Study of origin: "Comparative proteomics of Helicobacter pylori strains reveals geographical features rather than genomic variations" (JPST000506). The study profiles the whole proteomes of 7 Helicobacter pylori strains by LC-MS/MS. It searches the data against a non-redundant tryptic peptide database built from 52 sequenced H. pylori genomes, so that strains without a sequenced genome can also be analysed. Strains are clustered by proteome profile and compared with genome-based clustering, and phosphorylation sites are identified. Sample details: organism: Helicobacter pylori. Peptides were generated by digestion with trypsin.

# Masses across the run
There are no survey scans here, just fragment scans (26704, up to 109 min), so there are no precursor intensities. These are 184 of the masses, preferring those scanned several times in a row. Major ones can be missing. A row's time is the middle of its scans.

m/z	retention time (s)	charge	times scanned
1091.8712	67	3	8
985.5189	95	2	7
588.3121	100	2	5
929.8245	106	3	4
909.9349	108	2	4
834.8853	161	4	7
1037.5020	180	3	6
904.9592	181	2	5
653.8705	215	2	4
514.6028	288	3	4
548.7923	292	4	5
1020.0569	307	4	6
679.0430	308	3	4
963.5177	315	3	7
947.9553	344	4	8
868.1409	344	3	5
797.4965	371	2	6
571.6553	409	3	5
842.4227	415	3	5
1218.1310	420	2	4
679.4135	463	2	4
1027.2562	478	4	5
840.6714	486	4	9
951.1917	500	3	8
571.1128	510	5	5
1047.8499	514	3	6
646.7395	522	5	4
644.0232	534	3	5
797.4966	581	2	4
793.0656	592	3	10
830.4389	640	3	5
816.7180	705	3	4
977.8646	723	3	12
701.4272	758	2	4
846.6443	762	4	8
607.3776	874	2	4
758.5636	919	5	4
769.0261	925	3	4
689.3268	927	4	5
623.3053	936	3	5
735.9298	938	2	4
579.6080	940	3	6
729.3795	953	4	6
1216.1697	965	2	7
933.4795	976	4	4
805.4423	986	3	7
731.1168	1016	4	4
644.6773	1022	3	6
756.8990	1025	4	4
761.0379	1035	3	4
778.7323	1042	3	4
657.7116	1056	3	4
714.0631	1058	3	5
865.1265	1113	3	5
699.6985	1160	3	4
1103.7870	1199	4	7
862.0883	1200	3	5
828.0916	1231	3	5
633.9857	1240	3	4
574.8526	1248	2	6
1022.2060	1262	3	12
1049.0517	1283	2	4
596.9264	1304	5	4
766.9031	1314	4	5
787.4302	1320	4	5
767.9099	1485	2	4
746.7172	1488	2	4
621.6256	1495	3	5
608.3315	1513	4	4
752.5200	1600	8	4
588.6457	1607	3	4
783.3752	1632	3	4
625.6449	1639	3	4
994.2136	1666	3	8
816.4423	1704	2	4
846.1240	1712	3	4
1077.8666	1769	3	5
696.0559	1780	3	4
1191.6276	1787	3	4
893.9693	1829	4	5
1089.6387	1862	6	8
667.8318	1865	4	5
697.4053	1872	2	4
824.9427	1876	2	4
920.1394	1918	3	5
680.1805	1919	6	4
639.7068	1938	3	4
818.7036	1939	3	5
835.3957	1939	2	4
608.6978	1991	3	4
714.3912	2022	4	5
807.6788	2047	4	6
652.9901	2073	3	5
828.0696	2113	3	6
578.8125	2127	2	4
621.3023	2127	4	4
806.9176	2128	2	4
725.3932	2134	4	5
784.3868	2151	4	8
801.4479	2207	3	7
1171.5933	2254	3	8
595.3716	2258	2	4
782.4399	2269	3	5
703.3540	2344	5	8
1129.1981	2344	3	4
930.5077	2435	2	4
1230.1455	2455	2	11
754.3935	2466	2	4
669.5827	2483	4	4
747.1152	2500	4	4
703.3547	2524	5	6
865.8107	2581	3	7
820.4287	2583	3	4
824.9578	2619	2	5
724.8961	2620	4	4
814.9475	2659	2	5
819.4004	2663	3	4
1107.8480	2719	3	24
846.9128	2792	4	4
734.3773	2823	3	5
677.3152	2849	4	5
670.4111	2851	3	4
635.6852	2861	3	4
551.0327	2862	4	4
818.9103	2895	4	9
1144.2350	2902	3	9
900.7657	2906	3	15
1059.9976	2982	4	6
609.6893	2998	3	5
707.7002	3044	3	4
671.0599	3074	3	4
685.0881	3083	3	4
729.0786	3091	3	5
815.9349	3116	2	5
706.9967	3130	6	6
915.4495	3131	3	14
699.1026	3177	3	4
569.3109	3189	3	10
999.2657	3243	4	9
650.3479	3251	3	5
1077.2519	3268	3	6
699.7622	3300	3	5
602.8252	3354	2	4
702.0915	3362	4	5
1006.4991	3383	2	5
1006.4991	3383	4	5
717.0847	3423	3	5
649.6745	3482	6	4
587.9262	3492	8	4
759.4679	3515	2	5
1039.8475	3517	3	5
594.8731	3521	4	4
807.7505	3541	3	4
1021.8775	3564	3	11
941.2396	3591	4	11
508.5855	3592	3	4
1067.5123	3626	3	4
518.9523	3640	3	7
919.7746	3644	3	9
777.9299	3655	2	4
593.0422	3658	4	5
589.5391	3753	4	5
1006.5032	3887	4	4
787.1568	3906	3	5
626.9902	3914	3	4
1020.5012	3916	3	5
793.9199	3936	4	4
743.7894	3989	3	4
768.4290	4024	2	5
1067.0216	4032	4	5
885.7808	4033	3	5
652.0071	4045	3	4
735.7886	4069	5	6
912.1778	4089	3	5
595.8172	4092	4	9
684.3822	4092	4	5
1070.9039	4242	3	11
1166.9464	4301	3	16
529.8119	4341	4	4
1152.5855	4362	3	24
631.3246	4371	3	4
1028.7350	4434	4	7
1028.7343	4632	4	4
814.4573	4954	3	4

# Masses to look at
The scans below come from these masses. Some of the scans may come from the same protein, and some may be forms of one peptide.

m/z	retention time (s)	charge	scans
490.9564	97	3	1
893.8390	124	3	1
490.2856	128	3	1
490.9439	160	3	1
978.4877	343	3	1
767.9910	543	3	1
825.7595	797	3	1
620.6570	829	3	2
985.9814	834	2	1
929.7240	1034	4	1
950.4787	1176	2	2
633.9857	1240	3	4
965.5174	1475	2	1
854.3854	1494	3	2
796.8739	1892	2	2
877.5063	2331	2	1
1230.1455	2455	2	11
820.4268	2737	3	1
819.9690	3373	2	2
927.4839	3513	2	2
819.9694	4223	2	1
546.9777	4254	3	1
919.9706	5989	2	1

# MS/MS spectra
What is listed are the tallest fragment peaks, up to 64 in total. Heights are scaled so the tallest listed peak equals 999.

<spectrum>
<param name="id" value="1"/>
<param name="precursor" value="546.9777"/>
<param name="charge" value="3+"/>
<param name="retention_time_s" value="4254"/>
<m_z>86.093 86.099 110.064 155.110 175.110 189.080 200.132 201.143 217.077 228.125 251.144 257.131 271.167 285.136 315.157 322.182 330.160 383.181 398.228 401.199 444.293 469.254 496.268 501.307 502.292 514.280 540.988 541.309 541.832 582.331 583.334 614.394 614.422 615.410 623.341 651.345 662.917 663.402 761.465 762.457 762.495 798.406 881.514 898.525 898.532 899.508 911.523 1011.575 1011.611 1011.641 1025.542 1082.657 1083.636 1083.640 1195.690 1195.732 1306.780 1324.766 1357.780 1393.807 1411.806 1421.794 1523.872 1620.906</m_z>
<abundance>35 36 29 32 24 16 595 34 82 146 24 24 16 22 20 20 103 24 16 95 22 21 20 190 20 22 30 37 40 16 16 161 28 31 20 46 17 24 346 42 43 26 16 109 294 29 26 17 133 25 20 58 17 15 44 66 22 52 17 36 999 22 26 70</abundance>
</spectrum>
Fragment annotation: 200.132 (a2); 228.125 (b2); 271.167 (y2-17); 285.136 (int(HF)); 315.157 (b3); 322.182 (int(ALH)); 330.160 (int(LSE)); 401.199 (int(SELA)); 444.293 (y4); 469.254 (int(ALHF)); 501.307 (y5); 540.988 (p-18^3+); 541.309 (p-17^3+); 541.832 (y10^2+); 614.394 (y6); 662.917 (y12^2+); 761.465 (y7); 762.457 (y7 iso1); 881.514 (y8-17); 898.525 (y8); 1011.611 (y9); 1025.542 (b9); 1082.657 (y10); 1195.690 (b11); 1195.732 (y11); 1306.780 (y12-18); 1324.766 (y12); 1393.807 (y13-18); 1411.806 (y13)
Best hit: (cam)-GLSELALHFLGGVLR
Estimated confidence: 65%

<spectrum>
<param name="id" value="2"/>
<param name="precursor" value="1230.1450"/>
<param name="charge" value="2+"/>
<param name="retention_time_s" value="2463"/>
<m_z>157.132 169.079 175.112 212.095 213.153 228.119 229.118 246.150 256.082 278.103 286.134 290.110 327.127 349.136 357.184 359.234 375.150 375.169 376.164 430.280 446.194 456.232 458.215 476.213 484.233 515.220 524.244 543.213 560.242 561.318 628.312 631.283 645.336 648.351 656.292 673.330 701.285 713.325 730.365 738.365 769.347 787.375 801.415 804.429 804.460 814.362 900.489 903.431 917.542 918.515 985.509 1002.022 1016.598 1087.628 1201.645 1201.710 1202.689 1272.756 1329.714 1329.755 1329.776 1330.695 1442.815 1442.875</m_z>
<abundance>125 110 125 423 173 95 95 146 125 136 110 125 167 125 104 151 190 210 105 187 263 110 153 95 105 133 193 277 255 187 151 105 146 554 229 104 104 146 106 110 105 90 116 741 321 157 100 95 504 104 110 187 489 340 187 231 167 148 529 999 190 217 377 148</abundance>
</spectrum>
Fragment annotation: 157.132 (a2); 175.112 (y1); 229.118 (int(LD)); 246.150 (y2); 357.184 (b4); 359.234 (y3); 375.169 (int(PNY)); 430.280 (y4); 458.215 (b5); 476.213 (int(TPNY)); 560.242 (int(PNYAN)); 561.318 (y5); 648.351 (y6); 673.330 (int(PNYANL)); 730.365 (y7-17); 804.429 (y8); 814.362 (b8-18); 900.489 (y9-17); 903.431 (b9); 917.542 (y9); 1016.598 (y10); 1087.628 (y11); 1201.645 (y12); 1272.756 (y13); 1329.714 (y14); 1330.695 (y14 iso1); 1442.815 (y15)
Best hit: ALDGTPNYANLGANAVLGVSMALAR
Estimated confidence: 99%

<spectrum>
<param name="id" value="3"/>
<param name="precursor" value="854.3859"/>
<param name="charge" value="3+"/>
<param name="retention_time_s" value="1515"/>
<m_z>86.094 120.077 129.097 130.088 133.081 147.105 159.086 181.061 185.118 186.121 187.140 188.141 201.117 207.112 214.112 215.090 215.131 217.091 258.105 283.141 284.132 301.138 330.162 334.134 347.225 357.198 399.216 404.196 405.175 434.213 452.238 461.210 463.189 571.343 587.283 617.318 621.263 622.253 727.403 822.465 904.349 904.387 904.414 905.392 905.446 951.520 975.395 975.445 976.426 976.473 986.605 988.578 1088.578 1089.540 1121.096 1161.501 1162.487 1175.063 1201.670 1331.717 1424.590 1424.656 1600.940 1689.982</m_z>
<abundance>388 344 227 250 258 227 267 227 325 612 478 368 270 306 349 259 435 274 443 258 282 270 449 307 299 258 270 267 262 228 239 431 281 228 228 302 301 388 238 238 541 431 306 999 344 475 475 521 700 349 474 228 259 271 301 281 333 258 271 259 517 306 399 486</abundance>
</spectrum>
Fragment annotation: no ion series assigned
Best hit: none found

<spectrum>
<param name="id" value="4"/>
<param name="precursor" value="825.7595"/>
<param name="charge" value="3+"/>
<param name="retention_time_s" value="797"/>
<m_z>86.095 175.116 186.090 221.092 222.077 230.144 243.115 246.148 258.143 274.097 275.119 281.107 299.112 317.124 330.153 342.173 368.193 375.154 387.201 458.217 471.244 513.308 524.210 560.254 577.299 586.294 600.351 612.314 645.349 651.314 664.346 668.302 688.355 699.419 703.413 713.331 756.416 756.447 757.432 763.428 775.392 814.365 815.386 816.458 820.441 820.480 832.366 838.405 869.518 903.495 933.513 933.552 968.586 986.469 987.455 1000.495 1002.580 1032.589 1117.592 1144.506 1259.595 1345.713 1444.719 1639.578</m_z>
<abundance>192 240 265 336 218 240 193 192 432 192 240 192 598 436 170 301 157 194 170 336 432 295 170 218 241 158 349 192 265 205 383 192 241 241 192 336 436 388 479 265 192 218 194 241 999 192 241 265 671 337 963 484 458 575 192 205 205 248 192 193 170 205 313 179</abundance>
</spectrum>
Relative to scan 2, the neutral mass is about 15.98 Da heavier. Shared peaks include that scan's b5, y1 and y2. Moved by the same mass: that scan's y5 to 577.299, y6 to 664.346, y9 to 933.513, y10 to 1032.589, y14 to 1345.713.
Fragment annotation: 86.095 (imm L/I); 175.116 (y1); 246.148 (y2); 274.097 (int(DGT)); 458.217 (b5); 513.308 (y5-64); 577.299 (y5); 600.351 (y12-18^2+); 651.314 (b7-18); 664.346 (y6); 763.428 (y7); 814.365 (b8-18); 815.386 (b8-17); 820.441 (y8); 832.366 (b8); 869.518 (y9-64); 933.513 (y9); 968.586 (y10-64); 1000.495 (y20-18^2+); 1032.589 (y10); 1345.713 (y14)
Best hit: ALDGTPNYANLGANAVLGVSM(ox)ALAR
Estimated confidence: 90%

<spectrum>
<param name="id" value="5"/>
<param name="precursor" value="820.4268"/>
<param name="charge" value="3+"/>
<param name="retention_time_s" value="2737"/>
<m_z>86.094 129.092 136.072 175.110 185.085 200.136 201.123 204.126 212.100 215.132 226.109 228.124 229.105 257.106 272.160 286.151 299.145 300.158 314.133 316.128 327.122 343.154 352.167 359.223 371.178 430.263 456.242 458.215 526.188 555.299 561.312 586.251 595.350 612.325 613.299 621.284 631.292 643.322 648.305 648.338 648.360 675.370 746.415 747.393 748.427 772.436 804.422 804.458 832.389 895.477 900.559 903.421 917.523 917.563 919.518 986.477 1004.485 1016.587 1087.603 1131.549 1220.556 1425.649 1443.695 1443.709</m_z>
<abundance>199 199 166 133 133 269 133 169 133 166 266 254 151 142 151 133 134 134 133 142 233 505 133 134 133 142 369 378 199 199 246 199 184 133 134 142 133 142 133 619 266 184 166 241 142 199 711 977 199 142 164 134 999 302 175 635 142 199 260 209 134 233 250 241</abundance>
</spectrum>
Same neutral mass as scan 2, in a different charge state, but 5 min later. The peaks in common include that scan's b5, b9, y5, y6, y8, y9, y10 and y11.
Fragment annotation: 86.094 (imm L/I); 272.160 (a3); 300.158 (b3); 430.263 (y4); 458.215 (b5); 555.299 (b6); 561.312 (y5); 648.360 (y6); 747.393 (y7); 804.422 (y8); 832.389 (b8); 903.421 (b9); 917.523 (y9); 1016.587 (y10); 1087.603 (y11); 1425.649 (b15-18); 1443.695 (b15)
Best hit: ALDGTPNYANLGANAVLGVSMALAR
Estimated confidence: 99%

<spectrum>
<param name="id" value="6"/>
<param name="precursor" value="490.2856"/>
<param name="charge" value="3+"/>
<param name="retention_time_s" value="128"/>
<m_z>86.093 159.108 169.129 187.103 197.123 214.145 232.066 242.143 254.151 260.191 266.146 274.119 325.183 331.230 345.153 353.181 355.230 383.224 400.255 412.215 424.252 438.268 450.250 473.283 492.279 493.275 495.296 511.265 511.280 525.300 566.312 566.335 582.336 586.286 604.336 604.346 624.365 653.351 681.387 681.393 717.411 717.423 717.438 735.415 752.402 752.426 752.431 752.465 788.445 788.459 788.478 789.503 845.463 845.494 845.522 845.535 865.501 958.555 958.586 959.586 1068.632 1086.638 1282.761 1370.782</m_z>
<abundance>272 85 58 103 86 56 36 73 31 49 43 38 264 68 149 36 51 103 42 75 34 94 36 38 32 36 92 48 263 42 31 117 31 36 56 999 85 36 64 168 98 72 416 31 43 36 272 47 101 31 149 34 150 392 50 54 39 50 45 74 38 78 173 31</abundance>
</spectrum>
Fragment annotation: 86.093 (imm L/I); 159.108 (a2); 187.103 (b2); 260.191 (y2); 266.146 (b3-18); 274.119 (int(LC(cam))); 325.183 (int(PVQ)); 331.230 (y3); 345.153 (int(LC(cam)A)); 355.230 (a4); 383.224 (b4); 412.215 (int(SPVQ)); 438.268 (int(PVQL)); 493.275 (b5-18); 495.296 (int(PVQLG)); 511.280 (b5); 566.335 (int(PVQLGA)); 604.346 (y5); 624.365 (b6); 681.393 (b7); 717.438 (y6); 735.415 (b8-17); 752.431 (b8); 788.478 (y7); 845.494 (y8); 865.501 (b9); 958.586 (y9); 1086.638 (y10); 1282.761 (y12)
Best hit: VSPVQLGAILC(cam)ALK
Estimated confidence: 99%

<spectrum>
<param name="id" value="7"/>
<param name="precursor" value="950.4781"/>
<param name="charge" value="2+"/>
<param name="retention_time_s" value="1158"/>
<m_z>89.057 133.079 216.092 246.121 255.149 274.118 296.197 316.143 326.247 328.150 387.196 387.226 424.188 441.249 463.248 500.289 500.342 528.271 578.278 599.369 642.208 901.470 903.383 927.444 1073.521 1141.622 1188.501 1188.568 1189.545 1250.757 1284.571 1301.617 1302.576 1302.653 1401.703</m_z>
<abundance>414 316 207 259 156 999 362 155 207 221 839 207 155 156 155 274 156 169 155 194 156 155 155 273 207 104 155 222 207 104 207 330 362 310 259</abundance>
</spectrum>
Fragment annotation: 246.121 (a2); 274.118 (b2); 326.247 (int(LLV)); 387.196 (b3); 463.248 (y4); 500.289 (b4); 578.278 (y5); 599.369 (b5); 1073.521 (y9); 1188.501 (y10); 1284.571 (y11-17); 1301.617 (y11)
Best hit: LC(cam)LLVLDSFNFDTQSK
Estimated confidence: 99%

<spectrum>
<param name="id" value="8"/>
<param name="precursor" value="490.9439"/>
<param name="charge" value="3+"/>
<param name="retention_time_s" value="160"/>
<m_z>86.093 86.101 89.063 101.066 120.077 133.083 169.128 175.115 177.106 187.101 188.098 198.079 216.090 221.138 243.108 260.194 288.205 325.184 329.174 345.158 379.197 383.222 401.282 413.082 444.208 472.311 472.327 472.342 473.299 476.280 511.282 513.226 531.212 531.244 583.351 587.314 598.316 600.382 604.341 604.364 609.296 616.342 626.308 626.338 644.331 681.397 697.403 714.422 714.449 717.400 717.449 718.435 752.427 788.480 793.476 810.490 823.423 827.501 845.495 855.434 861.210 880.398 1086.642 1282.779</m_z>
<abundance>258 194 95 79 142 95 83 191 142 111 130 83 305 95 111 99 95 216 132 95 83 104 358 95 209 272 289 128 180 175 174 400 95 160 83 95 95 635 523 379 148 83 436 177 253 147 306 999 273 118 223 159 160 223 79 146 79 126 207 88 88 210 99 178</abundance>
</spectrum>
Fragment annotation: 187.101 (b2); 260.194 (y2); 587.314 (y5-17); 604.341 (y5); 626.338 (b6); 717.449 (y6); 788.480 (y7); 845.495 (y8); 1086.642 (y10)
Best hit: VSPTQLGAILC(cam)ALK
Estimated confidence: 90%

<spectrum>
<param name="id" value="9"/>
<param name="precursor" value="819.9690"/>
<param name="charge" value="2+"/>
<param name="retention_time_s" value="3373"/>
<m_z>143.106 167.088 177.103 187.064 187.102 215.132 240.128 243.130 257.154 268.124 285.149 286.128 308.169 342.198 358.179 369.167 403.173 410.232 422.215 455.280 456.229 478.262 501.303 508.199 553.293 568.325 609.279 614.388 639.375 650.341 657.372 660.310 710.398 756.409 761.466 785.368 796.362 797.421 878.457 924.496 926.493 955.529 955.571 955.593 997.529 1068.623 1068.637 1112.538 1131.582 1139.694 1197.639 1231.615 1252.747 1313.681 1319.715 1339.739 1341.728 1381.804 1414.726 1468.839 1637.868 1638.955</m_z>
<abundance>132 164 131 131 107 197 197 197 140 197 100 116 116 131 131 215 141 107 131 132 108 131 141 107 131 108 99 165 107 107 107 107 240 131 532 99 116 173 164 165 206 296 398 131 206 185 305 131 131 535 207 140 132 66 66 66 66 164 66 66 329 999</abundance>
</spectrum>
Fragment annotation: 240.128 (b3-18); 369.167 (b4-18); 478.262 (y8^2+); 501.303 (y5); 553.293 (b6-18); 568.325 (int(LH(cam)FL)); 614.388 (y6); 761.466 (y7); 878.457 (b8); 955.529 (y8); 1068.637 (y9); 1139.694 (y10); 1252.747 (y11); 1381.804 (y12); 1468.839 (y13)
Best hit: GLSELALH(cam)FLGGVLR
Estimated confidence: 90%

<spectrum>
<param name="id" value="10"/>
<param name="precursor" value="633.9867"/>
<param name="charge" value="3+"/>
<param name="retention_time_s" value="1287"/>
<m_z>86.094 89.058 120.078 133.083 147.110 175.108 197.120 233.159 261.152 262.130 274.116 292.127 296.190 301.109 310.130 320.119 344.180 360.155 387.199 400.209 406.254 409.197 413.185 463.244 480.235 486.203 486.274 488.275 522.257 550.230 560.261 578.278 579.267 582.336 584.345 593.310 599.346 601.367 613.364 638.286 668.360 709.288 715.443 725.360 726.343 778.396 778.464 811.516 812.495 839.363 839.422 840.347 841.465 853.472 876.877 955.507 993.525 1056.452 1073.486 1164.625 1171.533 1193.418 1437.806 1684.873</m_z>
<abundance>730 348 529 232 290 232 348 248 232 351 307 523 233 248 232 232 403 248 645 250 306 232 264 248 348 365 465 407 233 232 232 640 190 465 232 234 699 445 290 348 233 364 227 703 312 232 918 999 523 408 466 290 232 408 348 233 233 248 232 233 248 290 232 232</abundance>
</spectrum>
The same neutral mass as scan 7, in a different charge state, but 2 min later. Shared peaks include scan 7's b2, b3, y4 and y5.
Fragment annotation: 86.094 (imm L/I); 120.078 (imm F); 147.110 (y1); 274.116 (b2); 344.180 (y3-18); 387.199 (b3); 463.244 (y4); 560.261 (y5-18); 578.278 (y5); 599.346 (b5); 839.363 (y7); 1056.452 (y9-17); 1073.486 (y9)
Best hit: LC(cam)LLVLDSFNFDTQSK
Estimated confidence: 99%

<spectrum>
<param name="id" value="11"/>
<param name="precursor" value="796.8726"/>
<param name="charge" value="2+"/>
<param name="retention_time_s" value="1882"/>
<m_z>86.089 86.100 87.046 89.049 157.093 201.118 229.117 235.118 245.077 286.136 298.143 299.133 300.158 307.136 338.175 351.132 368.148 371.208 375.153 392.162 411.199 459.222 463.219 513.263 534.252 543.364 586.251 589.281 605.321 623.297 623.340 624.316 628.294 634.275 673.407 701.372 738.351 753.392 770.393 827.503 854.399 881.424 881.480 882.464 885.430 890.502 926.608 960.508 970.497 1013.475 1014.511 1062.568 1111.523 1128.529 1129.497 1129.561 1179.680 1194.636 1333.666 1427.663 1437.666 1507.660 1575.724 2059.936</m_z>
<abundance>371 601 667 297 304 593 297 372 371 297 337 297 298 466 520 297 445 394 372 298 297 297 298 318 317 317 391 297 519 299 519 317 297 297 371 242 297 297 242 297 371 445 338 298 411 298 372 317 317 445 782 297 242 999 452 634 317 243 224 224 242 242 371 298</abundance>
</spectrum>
Fragment annotation: no ion series assigned
Best hit: no confident match

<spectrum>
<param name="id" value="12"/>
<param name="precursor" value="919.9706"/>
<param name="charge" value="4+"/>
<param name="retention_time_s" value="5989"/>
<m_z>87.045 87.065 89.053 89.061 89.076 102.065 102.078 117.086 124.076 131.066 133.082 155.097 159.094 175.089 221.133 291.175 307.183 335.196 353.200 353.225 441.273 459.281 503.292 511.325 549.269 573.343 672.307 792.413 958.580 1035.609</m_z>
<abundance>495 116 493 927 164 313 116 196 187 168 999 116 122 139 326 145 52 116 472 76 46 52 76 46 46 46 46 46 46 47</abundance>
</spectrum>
Fragment annotation: no ion series assigned
Best hit: no peptide assigned

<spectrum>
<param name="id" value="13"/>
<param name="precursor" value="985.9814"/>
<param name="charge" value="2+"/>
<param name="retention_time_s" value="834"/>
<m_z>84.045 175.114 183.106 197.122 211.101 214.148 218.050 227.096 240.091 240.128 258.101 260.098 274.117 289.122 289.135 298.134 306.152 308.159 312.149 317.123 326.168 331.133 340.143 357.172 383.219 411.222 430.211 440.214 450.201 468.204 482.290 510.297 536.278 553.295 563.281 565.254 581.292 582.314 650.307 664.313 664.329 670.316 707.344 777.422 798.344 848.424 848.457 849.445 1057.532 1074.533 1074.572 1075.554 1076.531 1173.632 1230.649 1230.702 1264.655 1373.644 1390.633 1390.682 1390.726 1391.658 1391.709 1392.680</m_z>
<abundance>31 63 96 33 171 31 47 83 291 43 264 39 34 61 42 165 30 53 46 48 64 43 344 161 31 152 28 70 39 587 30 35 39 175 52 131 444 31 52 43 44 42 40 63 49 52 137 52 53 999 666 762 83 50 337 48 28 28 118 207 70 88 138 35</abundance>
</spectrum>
Fragment annotation: 84.045 (a1); 175.114 (y1); 183.106 (a2); 211.101 (b2); 274.117 (int(IC(cam))); 289.135 (y2-17); 298.134 (int(PEA)); 306.152 (y2); 308.159 (int(VPE-18)); 312.149 (a3); 317.123 (int(C(cam)GV)); 326.168 (int(VPE)); 340.143 (b3); 357.172 (int(VEQ)); 411.222 (int(PEAL)); 430.211 (int(IC(cam)GV)); 440.214 (a4); 450.201 (b4-18); 468.204 (b4); 510.297 (int(PEALV)); 553.295 (a5); 563.281 (b5-18); 565.254 (y4); 581.292 (b5); 664.329 (y5); 670.316 (int(PEALVC(cam))); 777.422 (y6); 798.344 (b7); 848.457 (y7); 1057.532 (y9-17); 1074.533 (y9); 1075.554 (y9 iso1); 1173.632 (y10); 1230.649 (y11); 1373.644 (y12-17); 1390.682 (y12); 1391.709 (y12 iso1)
Best hit: (pyro)-QVEQIC(cam)GVPEALVC(cam)VMR
Estimated confidence: 99%

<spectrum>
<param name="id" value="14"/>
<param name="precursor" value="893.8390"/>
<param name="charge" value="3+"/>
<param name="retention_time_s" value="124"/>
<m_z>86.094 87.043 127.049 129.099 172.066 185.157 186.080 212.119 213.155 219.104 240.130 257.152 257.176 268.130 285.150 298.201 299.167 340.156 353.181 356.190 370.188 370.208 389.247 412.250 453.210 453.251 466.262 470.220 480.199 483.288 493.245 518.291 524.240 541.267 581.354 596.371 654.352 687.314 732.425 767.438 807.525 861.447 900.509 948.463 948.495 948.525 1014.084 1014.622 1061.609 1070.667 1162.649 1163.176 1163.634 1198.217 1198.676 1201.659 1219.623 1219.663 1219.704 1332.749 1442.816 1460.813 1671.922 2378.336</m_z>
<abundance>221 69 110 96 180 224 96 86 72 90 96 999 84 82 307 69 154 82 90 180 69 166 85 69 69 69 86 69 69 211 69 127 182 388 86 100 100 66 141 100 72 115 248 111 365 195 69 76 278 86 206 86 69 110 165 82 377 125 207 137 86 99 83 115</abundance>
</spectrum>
Fragment annotation: 86.094 (imm L/I); 172.066 (b1); 257.152 (a2); 268.130 (b2-17); 285.150 (b2); 299.167 (int(IAN)); 340.156 (int(PNQ)); 356.190 (b3); 370.208 (int(IANA)); 389.247 (y3); 412.250 (int(NAIL)); 453.210 (b4-17); 470.220 (b4); 518.291 (y4); 524.240 (b5-17); 541.267 (b5); 654.352 (b6); 732.425 (y6); 767.438 (b7); 861.447 (y7); 900.509 (y16^2+); 948.495 (y8); 948.525 (y17-17^2+); 1061.609 (y9); 1162.649 (y10); 1163.634 (y10 iso1); 1198.217 (y22^2+); 1201.659 (b11-18); 1219.663 (y11); 1219.704 (b11); 1332.749 (y12); 1442.816 (b13-18); 1460.813 (b13); 1671.922 (y15); 2378.336 (y22-17)
Best hit: (cam)-NIANAILIKPNQIGTISETLETIR
Estimated confidence: 90%

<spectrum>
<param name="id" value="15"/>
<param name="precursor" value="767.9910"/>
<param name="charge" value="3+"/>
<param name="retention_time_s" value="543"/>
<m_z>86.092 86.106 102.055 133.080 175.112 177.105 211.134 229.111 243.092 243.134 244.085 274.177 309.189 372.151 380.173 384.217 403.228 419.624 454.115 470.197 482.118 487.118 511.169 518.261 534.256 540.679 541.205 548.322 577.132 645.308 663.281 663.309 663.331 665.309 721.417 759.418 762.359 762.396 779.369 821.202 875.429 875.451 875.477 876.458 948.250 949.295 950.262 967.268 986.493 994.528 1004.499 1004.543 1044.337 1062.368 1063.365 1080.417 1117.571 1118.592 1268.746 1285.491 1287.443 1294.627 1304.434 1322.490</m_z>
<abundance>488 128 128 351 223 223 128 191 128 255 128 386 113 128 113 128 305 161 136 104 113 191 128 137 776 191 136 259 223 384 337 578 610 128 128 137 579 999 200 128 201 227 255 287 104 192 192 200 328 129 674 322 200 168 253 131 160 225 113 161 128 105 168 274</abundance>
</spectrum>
Fragment annotation: 102.055 (imm E); 175.112 (y1); 534.256 (y5); 762.359 (y7)
Best hit: TNGMSVGEYTHFSEDIGSQSR
Estimated confidence: 60%

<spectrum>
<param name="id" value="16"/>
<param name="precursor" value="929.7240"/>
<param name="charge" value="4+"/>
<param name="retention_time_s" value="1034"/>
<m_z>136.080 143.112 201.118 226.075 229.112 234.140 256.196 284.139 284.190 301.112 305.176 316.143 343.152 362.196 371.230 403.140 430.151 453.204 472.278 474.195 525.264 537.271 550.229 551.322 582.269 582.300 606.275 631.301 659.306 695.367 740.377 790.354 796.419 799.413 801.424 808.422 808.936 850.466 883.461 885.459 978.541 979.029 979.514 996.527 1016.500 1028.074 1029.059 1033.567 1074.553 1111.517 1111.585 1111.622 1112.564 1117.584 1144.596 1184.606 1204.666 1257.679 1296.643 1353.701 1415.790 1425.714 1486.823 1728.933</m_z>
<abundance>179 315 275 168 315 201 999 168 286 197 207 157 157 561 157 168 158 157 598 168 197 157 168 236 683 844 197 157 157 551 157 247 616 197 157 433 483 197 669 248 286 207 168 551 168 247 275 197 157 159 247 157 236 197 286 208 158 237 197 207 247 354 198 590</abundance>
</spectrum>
Fragment annotation: 234.140 (y2); 301.112 (int(NAD)); 305.176 (y3); 362.196 (y4); 430.151 (int(ENAD)); 474.195 (int(NVME)); 525.264 (y5); 582.300 (y6); 695.367 (y7); 740.377 (b15^2+); 796.419 (y8); 883.461 (y9); 978.541 (y10-18); 979.514 (y10-17); 996.527 (y10); 1111.517 (b12-17); 1111.585 (y11); 1296.643 (y13); 1425.714 (y14)
Best hit: KIVSMSPPSSGGTHLIQILNVMENADLSTLGYGASK
Estimated confidence: 90%

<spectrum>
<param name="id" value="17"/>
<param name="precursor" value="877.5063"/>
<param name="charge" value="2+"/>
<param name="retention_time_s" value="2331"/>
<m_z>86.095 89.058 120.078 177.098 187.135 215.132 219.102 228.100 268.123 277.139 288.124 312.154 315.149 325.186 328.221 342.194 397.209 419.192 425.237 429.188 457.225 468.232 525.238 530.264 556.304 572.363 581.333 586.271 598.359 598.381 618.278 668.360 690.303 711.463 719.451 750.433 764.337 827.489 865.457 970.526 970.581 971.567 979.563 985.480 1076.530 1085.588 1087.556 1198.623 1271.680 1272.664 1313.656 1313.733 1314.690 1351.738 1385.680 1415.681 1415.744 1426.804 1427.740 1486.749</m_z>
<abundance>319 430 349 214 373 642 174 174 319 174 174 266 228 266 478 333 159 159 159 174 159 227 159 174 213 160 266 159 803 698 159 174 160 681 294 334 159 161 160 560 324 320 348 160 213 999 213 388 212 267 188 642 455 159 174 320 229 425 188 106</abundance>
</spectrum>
Fragment annotation: 86.095 (imm L/I); 187.135 (a2); 215.132 (b2); 325.186 (int(IPN)); 328.221 (b3); 342.194 (int(LLD)); 457.225 (int(LDID)); 581.333 (y5-17); 598.359 (y5); 711.463 (y6); 970.526 (y8); 1085.588 (y9); 1198.623 (y10); 1313.656 (y11); 1426.804 (y12)
Best hit: TLLLDIDC(cam)VIPNIVR
Estimated confidence: 90%

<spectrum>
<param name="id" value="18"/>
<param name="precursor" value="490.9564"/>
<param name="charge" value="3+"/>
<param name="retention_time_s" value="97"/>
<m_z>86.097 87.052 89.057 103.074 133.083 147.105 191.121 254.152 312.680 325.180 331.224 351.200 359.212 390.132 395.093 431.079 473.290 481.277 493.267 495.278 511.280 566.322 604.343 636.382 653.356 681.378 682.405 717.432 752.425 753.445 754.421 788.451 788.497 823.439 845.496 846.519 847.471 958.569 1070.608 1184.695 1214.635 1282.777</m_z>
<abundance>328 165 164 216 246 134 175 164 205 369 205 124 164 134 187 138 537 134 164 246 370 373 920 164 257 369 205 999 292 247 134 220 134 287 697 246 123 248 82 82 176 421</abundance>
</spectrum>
Same precursor as scan 8. The peaks in common include that scan's y5, y6 and y8.
Fragment annotation: 86.097 (imm L/I); 331.224 (y3); 359.212 (y6^2+); 604.343 (y5); 717.432 (y6); 754.421 (b8); 788.451 (y7); 845.496 (y8); 958.569 (y9)
Best hit: VSPTQLGAILC(cam)ALK
Estimated confidence: 90%

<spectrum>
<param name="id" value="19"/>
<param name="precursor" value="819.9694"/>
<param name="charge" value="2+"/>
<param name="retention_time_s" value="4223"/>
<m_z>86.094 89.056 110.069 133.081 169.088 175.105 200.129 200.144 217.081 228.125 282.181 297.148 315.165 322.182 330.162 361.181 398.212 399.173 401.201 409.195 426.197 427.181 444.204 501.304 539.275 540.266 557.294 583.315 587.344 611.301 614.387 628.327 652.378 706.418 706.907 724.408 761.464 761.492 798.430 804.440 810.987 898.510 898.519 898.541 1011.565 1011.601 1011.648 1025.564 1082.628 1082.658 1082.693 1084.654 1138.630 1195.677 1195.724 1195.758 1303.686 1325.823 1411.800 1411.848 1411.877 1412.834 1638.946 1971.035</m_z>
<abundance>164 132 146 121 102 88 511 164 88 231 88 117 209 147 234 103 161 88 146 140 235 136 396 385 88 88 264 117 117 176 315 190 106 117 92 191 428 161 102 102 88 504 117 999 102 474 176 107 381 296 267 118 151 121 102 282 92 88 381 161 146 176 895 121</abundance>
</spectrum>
Fragment annotation: 86.094 (imm L/I); 110.069 (imm H); 200.144 (a2); 228.125 (b2); 297.148 (b3-18); 315.165 (b3); 322.182 (int(ALH)); 330.162 (int(LSE)); 398.212 (int(LHF)); 401.201 (int(SELA)); 426.197 (b4-18); 444.204 (b4); 501.304 (y5); 539.275 (b5-18); 557.294 (b5); 614.387 (y6); 628.327 (b6); 706.418 (y13^2+); 761.464 (y7); 810.987 (p-18^2+); 898.519 (y8); 1011.601 (y9); 1025.564 (b9); 1082.658 (y10); 1138.630 (b10); 1195.677 (b11); 1195.724 (y11); 1411.800 (y13); 1638.946 (p)
Best hit: (cam)-GLSELALHFLGGVLR
Estimated confidence: 45%

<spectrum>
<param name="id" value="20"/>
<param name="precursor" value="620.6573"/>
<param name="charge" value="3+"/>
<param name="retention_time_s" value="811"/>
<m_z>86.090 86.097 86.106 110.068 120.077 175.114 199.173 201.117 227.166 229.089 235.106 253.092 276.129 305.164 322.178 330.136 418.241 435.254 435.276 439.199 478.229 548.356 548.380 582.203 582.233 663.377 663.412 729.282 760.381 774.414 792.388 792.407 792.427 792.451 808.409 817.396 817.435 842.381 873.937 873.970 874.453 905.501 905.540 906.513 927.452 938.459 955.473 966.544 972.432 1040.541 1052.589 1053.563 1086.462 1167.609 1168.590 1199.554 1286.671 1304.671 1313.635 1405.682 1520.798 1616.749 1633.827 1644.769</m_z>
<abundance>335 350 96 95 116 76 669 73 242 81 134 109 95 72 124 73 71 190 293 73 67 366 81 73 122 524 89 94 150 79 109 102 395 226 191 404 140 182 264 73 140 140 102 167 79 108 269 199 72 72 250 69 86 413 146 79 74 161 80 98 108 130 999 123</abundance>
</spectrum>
Fragment annotation: 86.097 (imm L/I); 175.114 (y1); 199.173 (a2); 229.089 (int(NN)); 253.092 (int(HD)); 305.164 (y2-17); 322.178 (y2); 330.136 (int(NNT)); 418.241 (y3-17); 435.276 (y3); 478.229 (b8^2+); 548.356 (y4); 663.377 (y5); 760.381 (y12^2+); 774.414 (y6-18); 792.427 (y6); 808.409 (b7); 817.396 (y13^2+); 873.937 (y14^2+); 874.453 (y14^2+ iso1); 905.501 (y7); 938.459 (b8-17); 955.473 (b8); 1052.589 (y8); 1167.609 (y9); 1286.671 (y10-18); 1304.671 (y10); 1405.682 (y11); 1520.798 (b13-18); 1616.749 (y13-17); 1633.827 (y13)
Best hit: LLNNTHDFLEDLIFR
Estimated confidence: 99%

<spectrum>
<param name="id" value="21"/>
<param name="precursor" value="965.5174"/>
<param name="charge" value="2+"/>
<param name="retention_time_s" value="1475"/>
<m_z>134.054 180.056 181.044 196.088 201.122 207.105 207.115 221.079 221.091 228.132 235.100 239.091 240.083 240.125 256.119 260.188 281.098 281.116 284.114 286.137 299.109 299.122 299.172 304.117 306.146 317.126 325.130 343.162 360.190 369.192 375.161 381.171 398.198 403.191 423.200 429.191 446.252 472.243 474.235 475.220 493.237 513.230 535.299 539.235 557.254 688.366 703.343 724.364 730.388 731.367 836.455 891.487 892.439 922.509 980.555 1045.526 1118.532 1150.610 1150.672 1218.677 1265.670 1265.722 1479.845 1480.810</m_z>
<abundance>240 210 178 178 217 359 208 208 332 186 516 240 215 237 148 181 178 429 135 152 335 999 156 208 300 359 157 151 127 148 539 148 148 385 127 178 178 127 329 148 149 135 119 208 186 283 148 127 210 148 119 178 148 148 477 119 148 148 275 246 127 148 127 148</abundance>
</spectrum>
Fragment annotation: no ion series assigned
Best hit: no peptide assigned

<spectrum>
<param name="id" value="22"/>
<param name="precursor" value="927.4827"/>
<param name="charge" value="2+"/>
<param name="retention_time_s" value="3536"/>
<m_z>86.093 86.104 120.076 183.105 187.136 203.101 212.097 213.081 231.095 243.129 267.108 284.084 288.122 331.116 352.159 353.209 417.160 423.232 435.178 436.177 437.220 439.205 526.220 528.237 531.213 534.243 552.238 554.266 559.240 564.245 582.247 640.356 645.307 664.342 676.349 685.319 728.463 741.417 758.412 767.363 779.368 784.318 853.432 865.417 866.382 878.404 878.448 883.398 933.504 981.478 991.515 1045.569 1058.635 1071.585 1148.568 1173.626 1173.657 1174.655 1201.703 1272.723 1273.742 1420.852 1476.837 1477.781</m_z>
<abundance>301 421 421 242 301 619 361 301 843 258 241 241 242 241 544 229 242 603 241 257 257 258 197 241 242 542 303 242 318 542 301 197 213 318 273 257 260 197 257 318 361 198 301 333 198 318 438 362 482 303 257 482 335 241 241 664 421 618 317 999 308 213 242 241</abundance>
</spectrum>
Fragment annotation: 203.101 (a2); 213.081 (b2-18); 231.095 (b2); 331.116 (int(SNE)); 352.159 (int(FGF)); 417.160 (b4-18); 435.178 (b4); 564.245 (b5-18); 582.247 (b5); 728.463 (y6); 866.382 (b8-17); 883.398 (b8); 1058.635 (y9); 1173.626 (y10); 1272.723 (y11); 1273.742 (y11 iso1); 1476.837 (y13)
Best hit: TEFGFVN(deam)SNELLEILK
Estimated confidence: 85%
Alternatives: TEFGFVNSN(deam)ELLEILK - 10%
The doubt is over which residue is modified.

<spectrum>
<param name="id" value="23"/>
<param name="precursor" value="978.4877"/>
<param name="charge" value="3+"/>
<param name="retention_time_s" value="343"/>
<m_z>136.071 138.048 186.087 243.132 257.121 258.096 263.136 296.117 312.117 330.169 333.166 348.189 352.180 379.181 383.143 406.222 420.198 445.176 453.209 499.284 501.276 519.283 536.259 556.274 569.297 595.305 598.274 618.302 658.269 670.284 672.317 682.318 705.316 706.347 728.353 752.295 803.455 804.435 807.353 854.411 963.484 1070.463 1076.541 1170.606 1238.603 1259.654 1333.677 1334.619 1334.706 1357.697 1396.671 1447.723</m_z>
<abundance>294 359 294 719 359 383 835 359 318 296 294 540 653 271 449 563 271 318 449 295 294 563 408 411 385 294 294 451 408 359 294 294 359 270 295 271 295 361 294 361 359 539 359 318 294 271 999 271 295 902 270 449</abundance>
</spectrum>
Fragment annotation: 243.132 (b2); 257.121 (int(GAQ)); 348.189 (int(SFL)); 406.222 (y4); 445.176 (int(LC(cam)GN)); 618.302 (b5-18); 705.316 (b6-18); 803.455 (y8); 963.484 (y9); 1076.541 (y10); 1333.677 (y12); 1357.697 (b12); 1447.723 (y13)
Best hit: IEYETSFLFVGAQNPC(cam)LC(cam)GNLLSATK selected as M+1
Estimated confidence: 85%

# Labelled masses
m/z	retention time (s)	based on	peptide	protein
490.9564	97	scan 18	VSPTQLGAILC(cam)ALK	a variant or close relative of trpD
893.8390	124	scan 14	(cam)-NIANAILIKPNQIGTISETLETIR	a variant or close relative of eno
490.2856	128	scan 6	VSPVQLGAILC(cam)ALK	trpD
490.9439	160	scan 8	VSPTQLGAILC(cam)ALK	a variant or close relative of trpD
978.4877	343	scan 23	IEYETSFLFVGAQNPC(cam)LC(cam)GNLLSATK selected as M+1	YifB family Mg chelatase-like AAA ATPase (A0AAW8XEB4)
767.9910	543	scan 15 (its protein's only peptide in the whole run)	TNGMSVGEYTHFSEDIGSQSR (uncertain)	vacA, if the peptide is right (rests on one peptide)
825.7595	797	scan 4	ALDGTPNYANLGANAVLGVSM(ox)ALAR	eno
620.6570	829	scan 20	LLNNTHDFLEDLIFR	Cag pathogenicity island protein (Q75XP2)
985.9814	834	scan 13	(pyro)-QVEQIC(cam)GVPEALVC(cam)VMR	Phosphoribosyltransferase (A0AAC8N0C5)
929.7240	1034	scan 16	KIVSMSPPSSGGTHLIQILNVMENADLSTLGYGASK	Glutathione hydrolase proenzyme (Q9F5N9)
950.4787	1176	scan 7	LC(cam)LLVLDSFNFDTQSK	Cag pathogenicity island protein (Q75XP2)
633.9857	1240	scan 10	LC(cam)LLVLDSFNFDTQSK	Cag pathogenicity island protein (Q75XP2)
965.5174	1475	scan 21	unknown	-
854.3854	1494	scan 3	unknown	-
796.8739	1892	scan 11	unknown	-
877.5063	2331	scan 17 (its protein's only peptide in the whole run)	TLLLDIDC(cam)VIPNIVR	5'-3' exonuclease (A0A438ZPR3) (rests on one peptide)
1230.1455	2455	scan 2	ALDGTPNYANLGANAVLGVSMALAR	eno
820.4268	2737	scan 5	ALDGTPNYANLGANAVLGVSMALAR	eno
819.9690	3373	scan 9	GLSELALH(cam)FLGGVLR	a variant or close relative of glnA
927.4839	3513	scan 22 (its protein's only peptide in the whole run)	TEFGFVN(deam)SNELLEILK (site uncertain)	Glycosyltransferase family 4 protein (A0ABD7CDQ9) (rests on one peptide)
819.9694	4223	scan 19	(cam)-GLSELALHFLGGVLR (only a guess)	a variant or close relative of glnA, if the peptide is right
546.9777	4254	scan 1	(cam)-GLSELALHFLGGVLR (uncertain)	a variant or close relative of glnA, if the peptide is right
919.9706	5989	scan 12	unknown	-

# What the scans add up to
- Scans 2, 4, 5 and 14: 2 peptides of Enolase (eno, P48285) or of its close relatives.
- Scans 6, 8 and 18: 2 peptides of Anthranilate phosphoribosyltransferase (trpD, P56737) or of its close relatives.
- Scans 7, 10 and 20: 2 peptides of Cag pathogenicity island protein (HP0537, Q75XP2). These scans cover residues 50-64 and 306-321 of its 376 residues.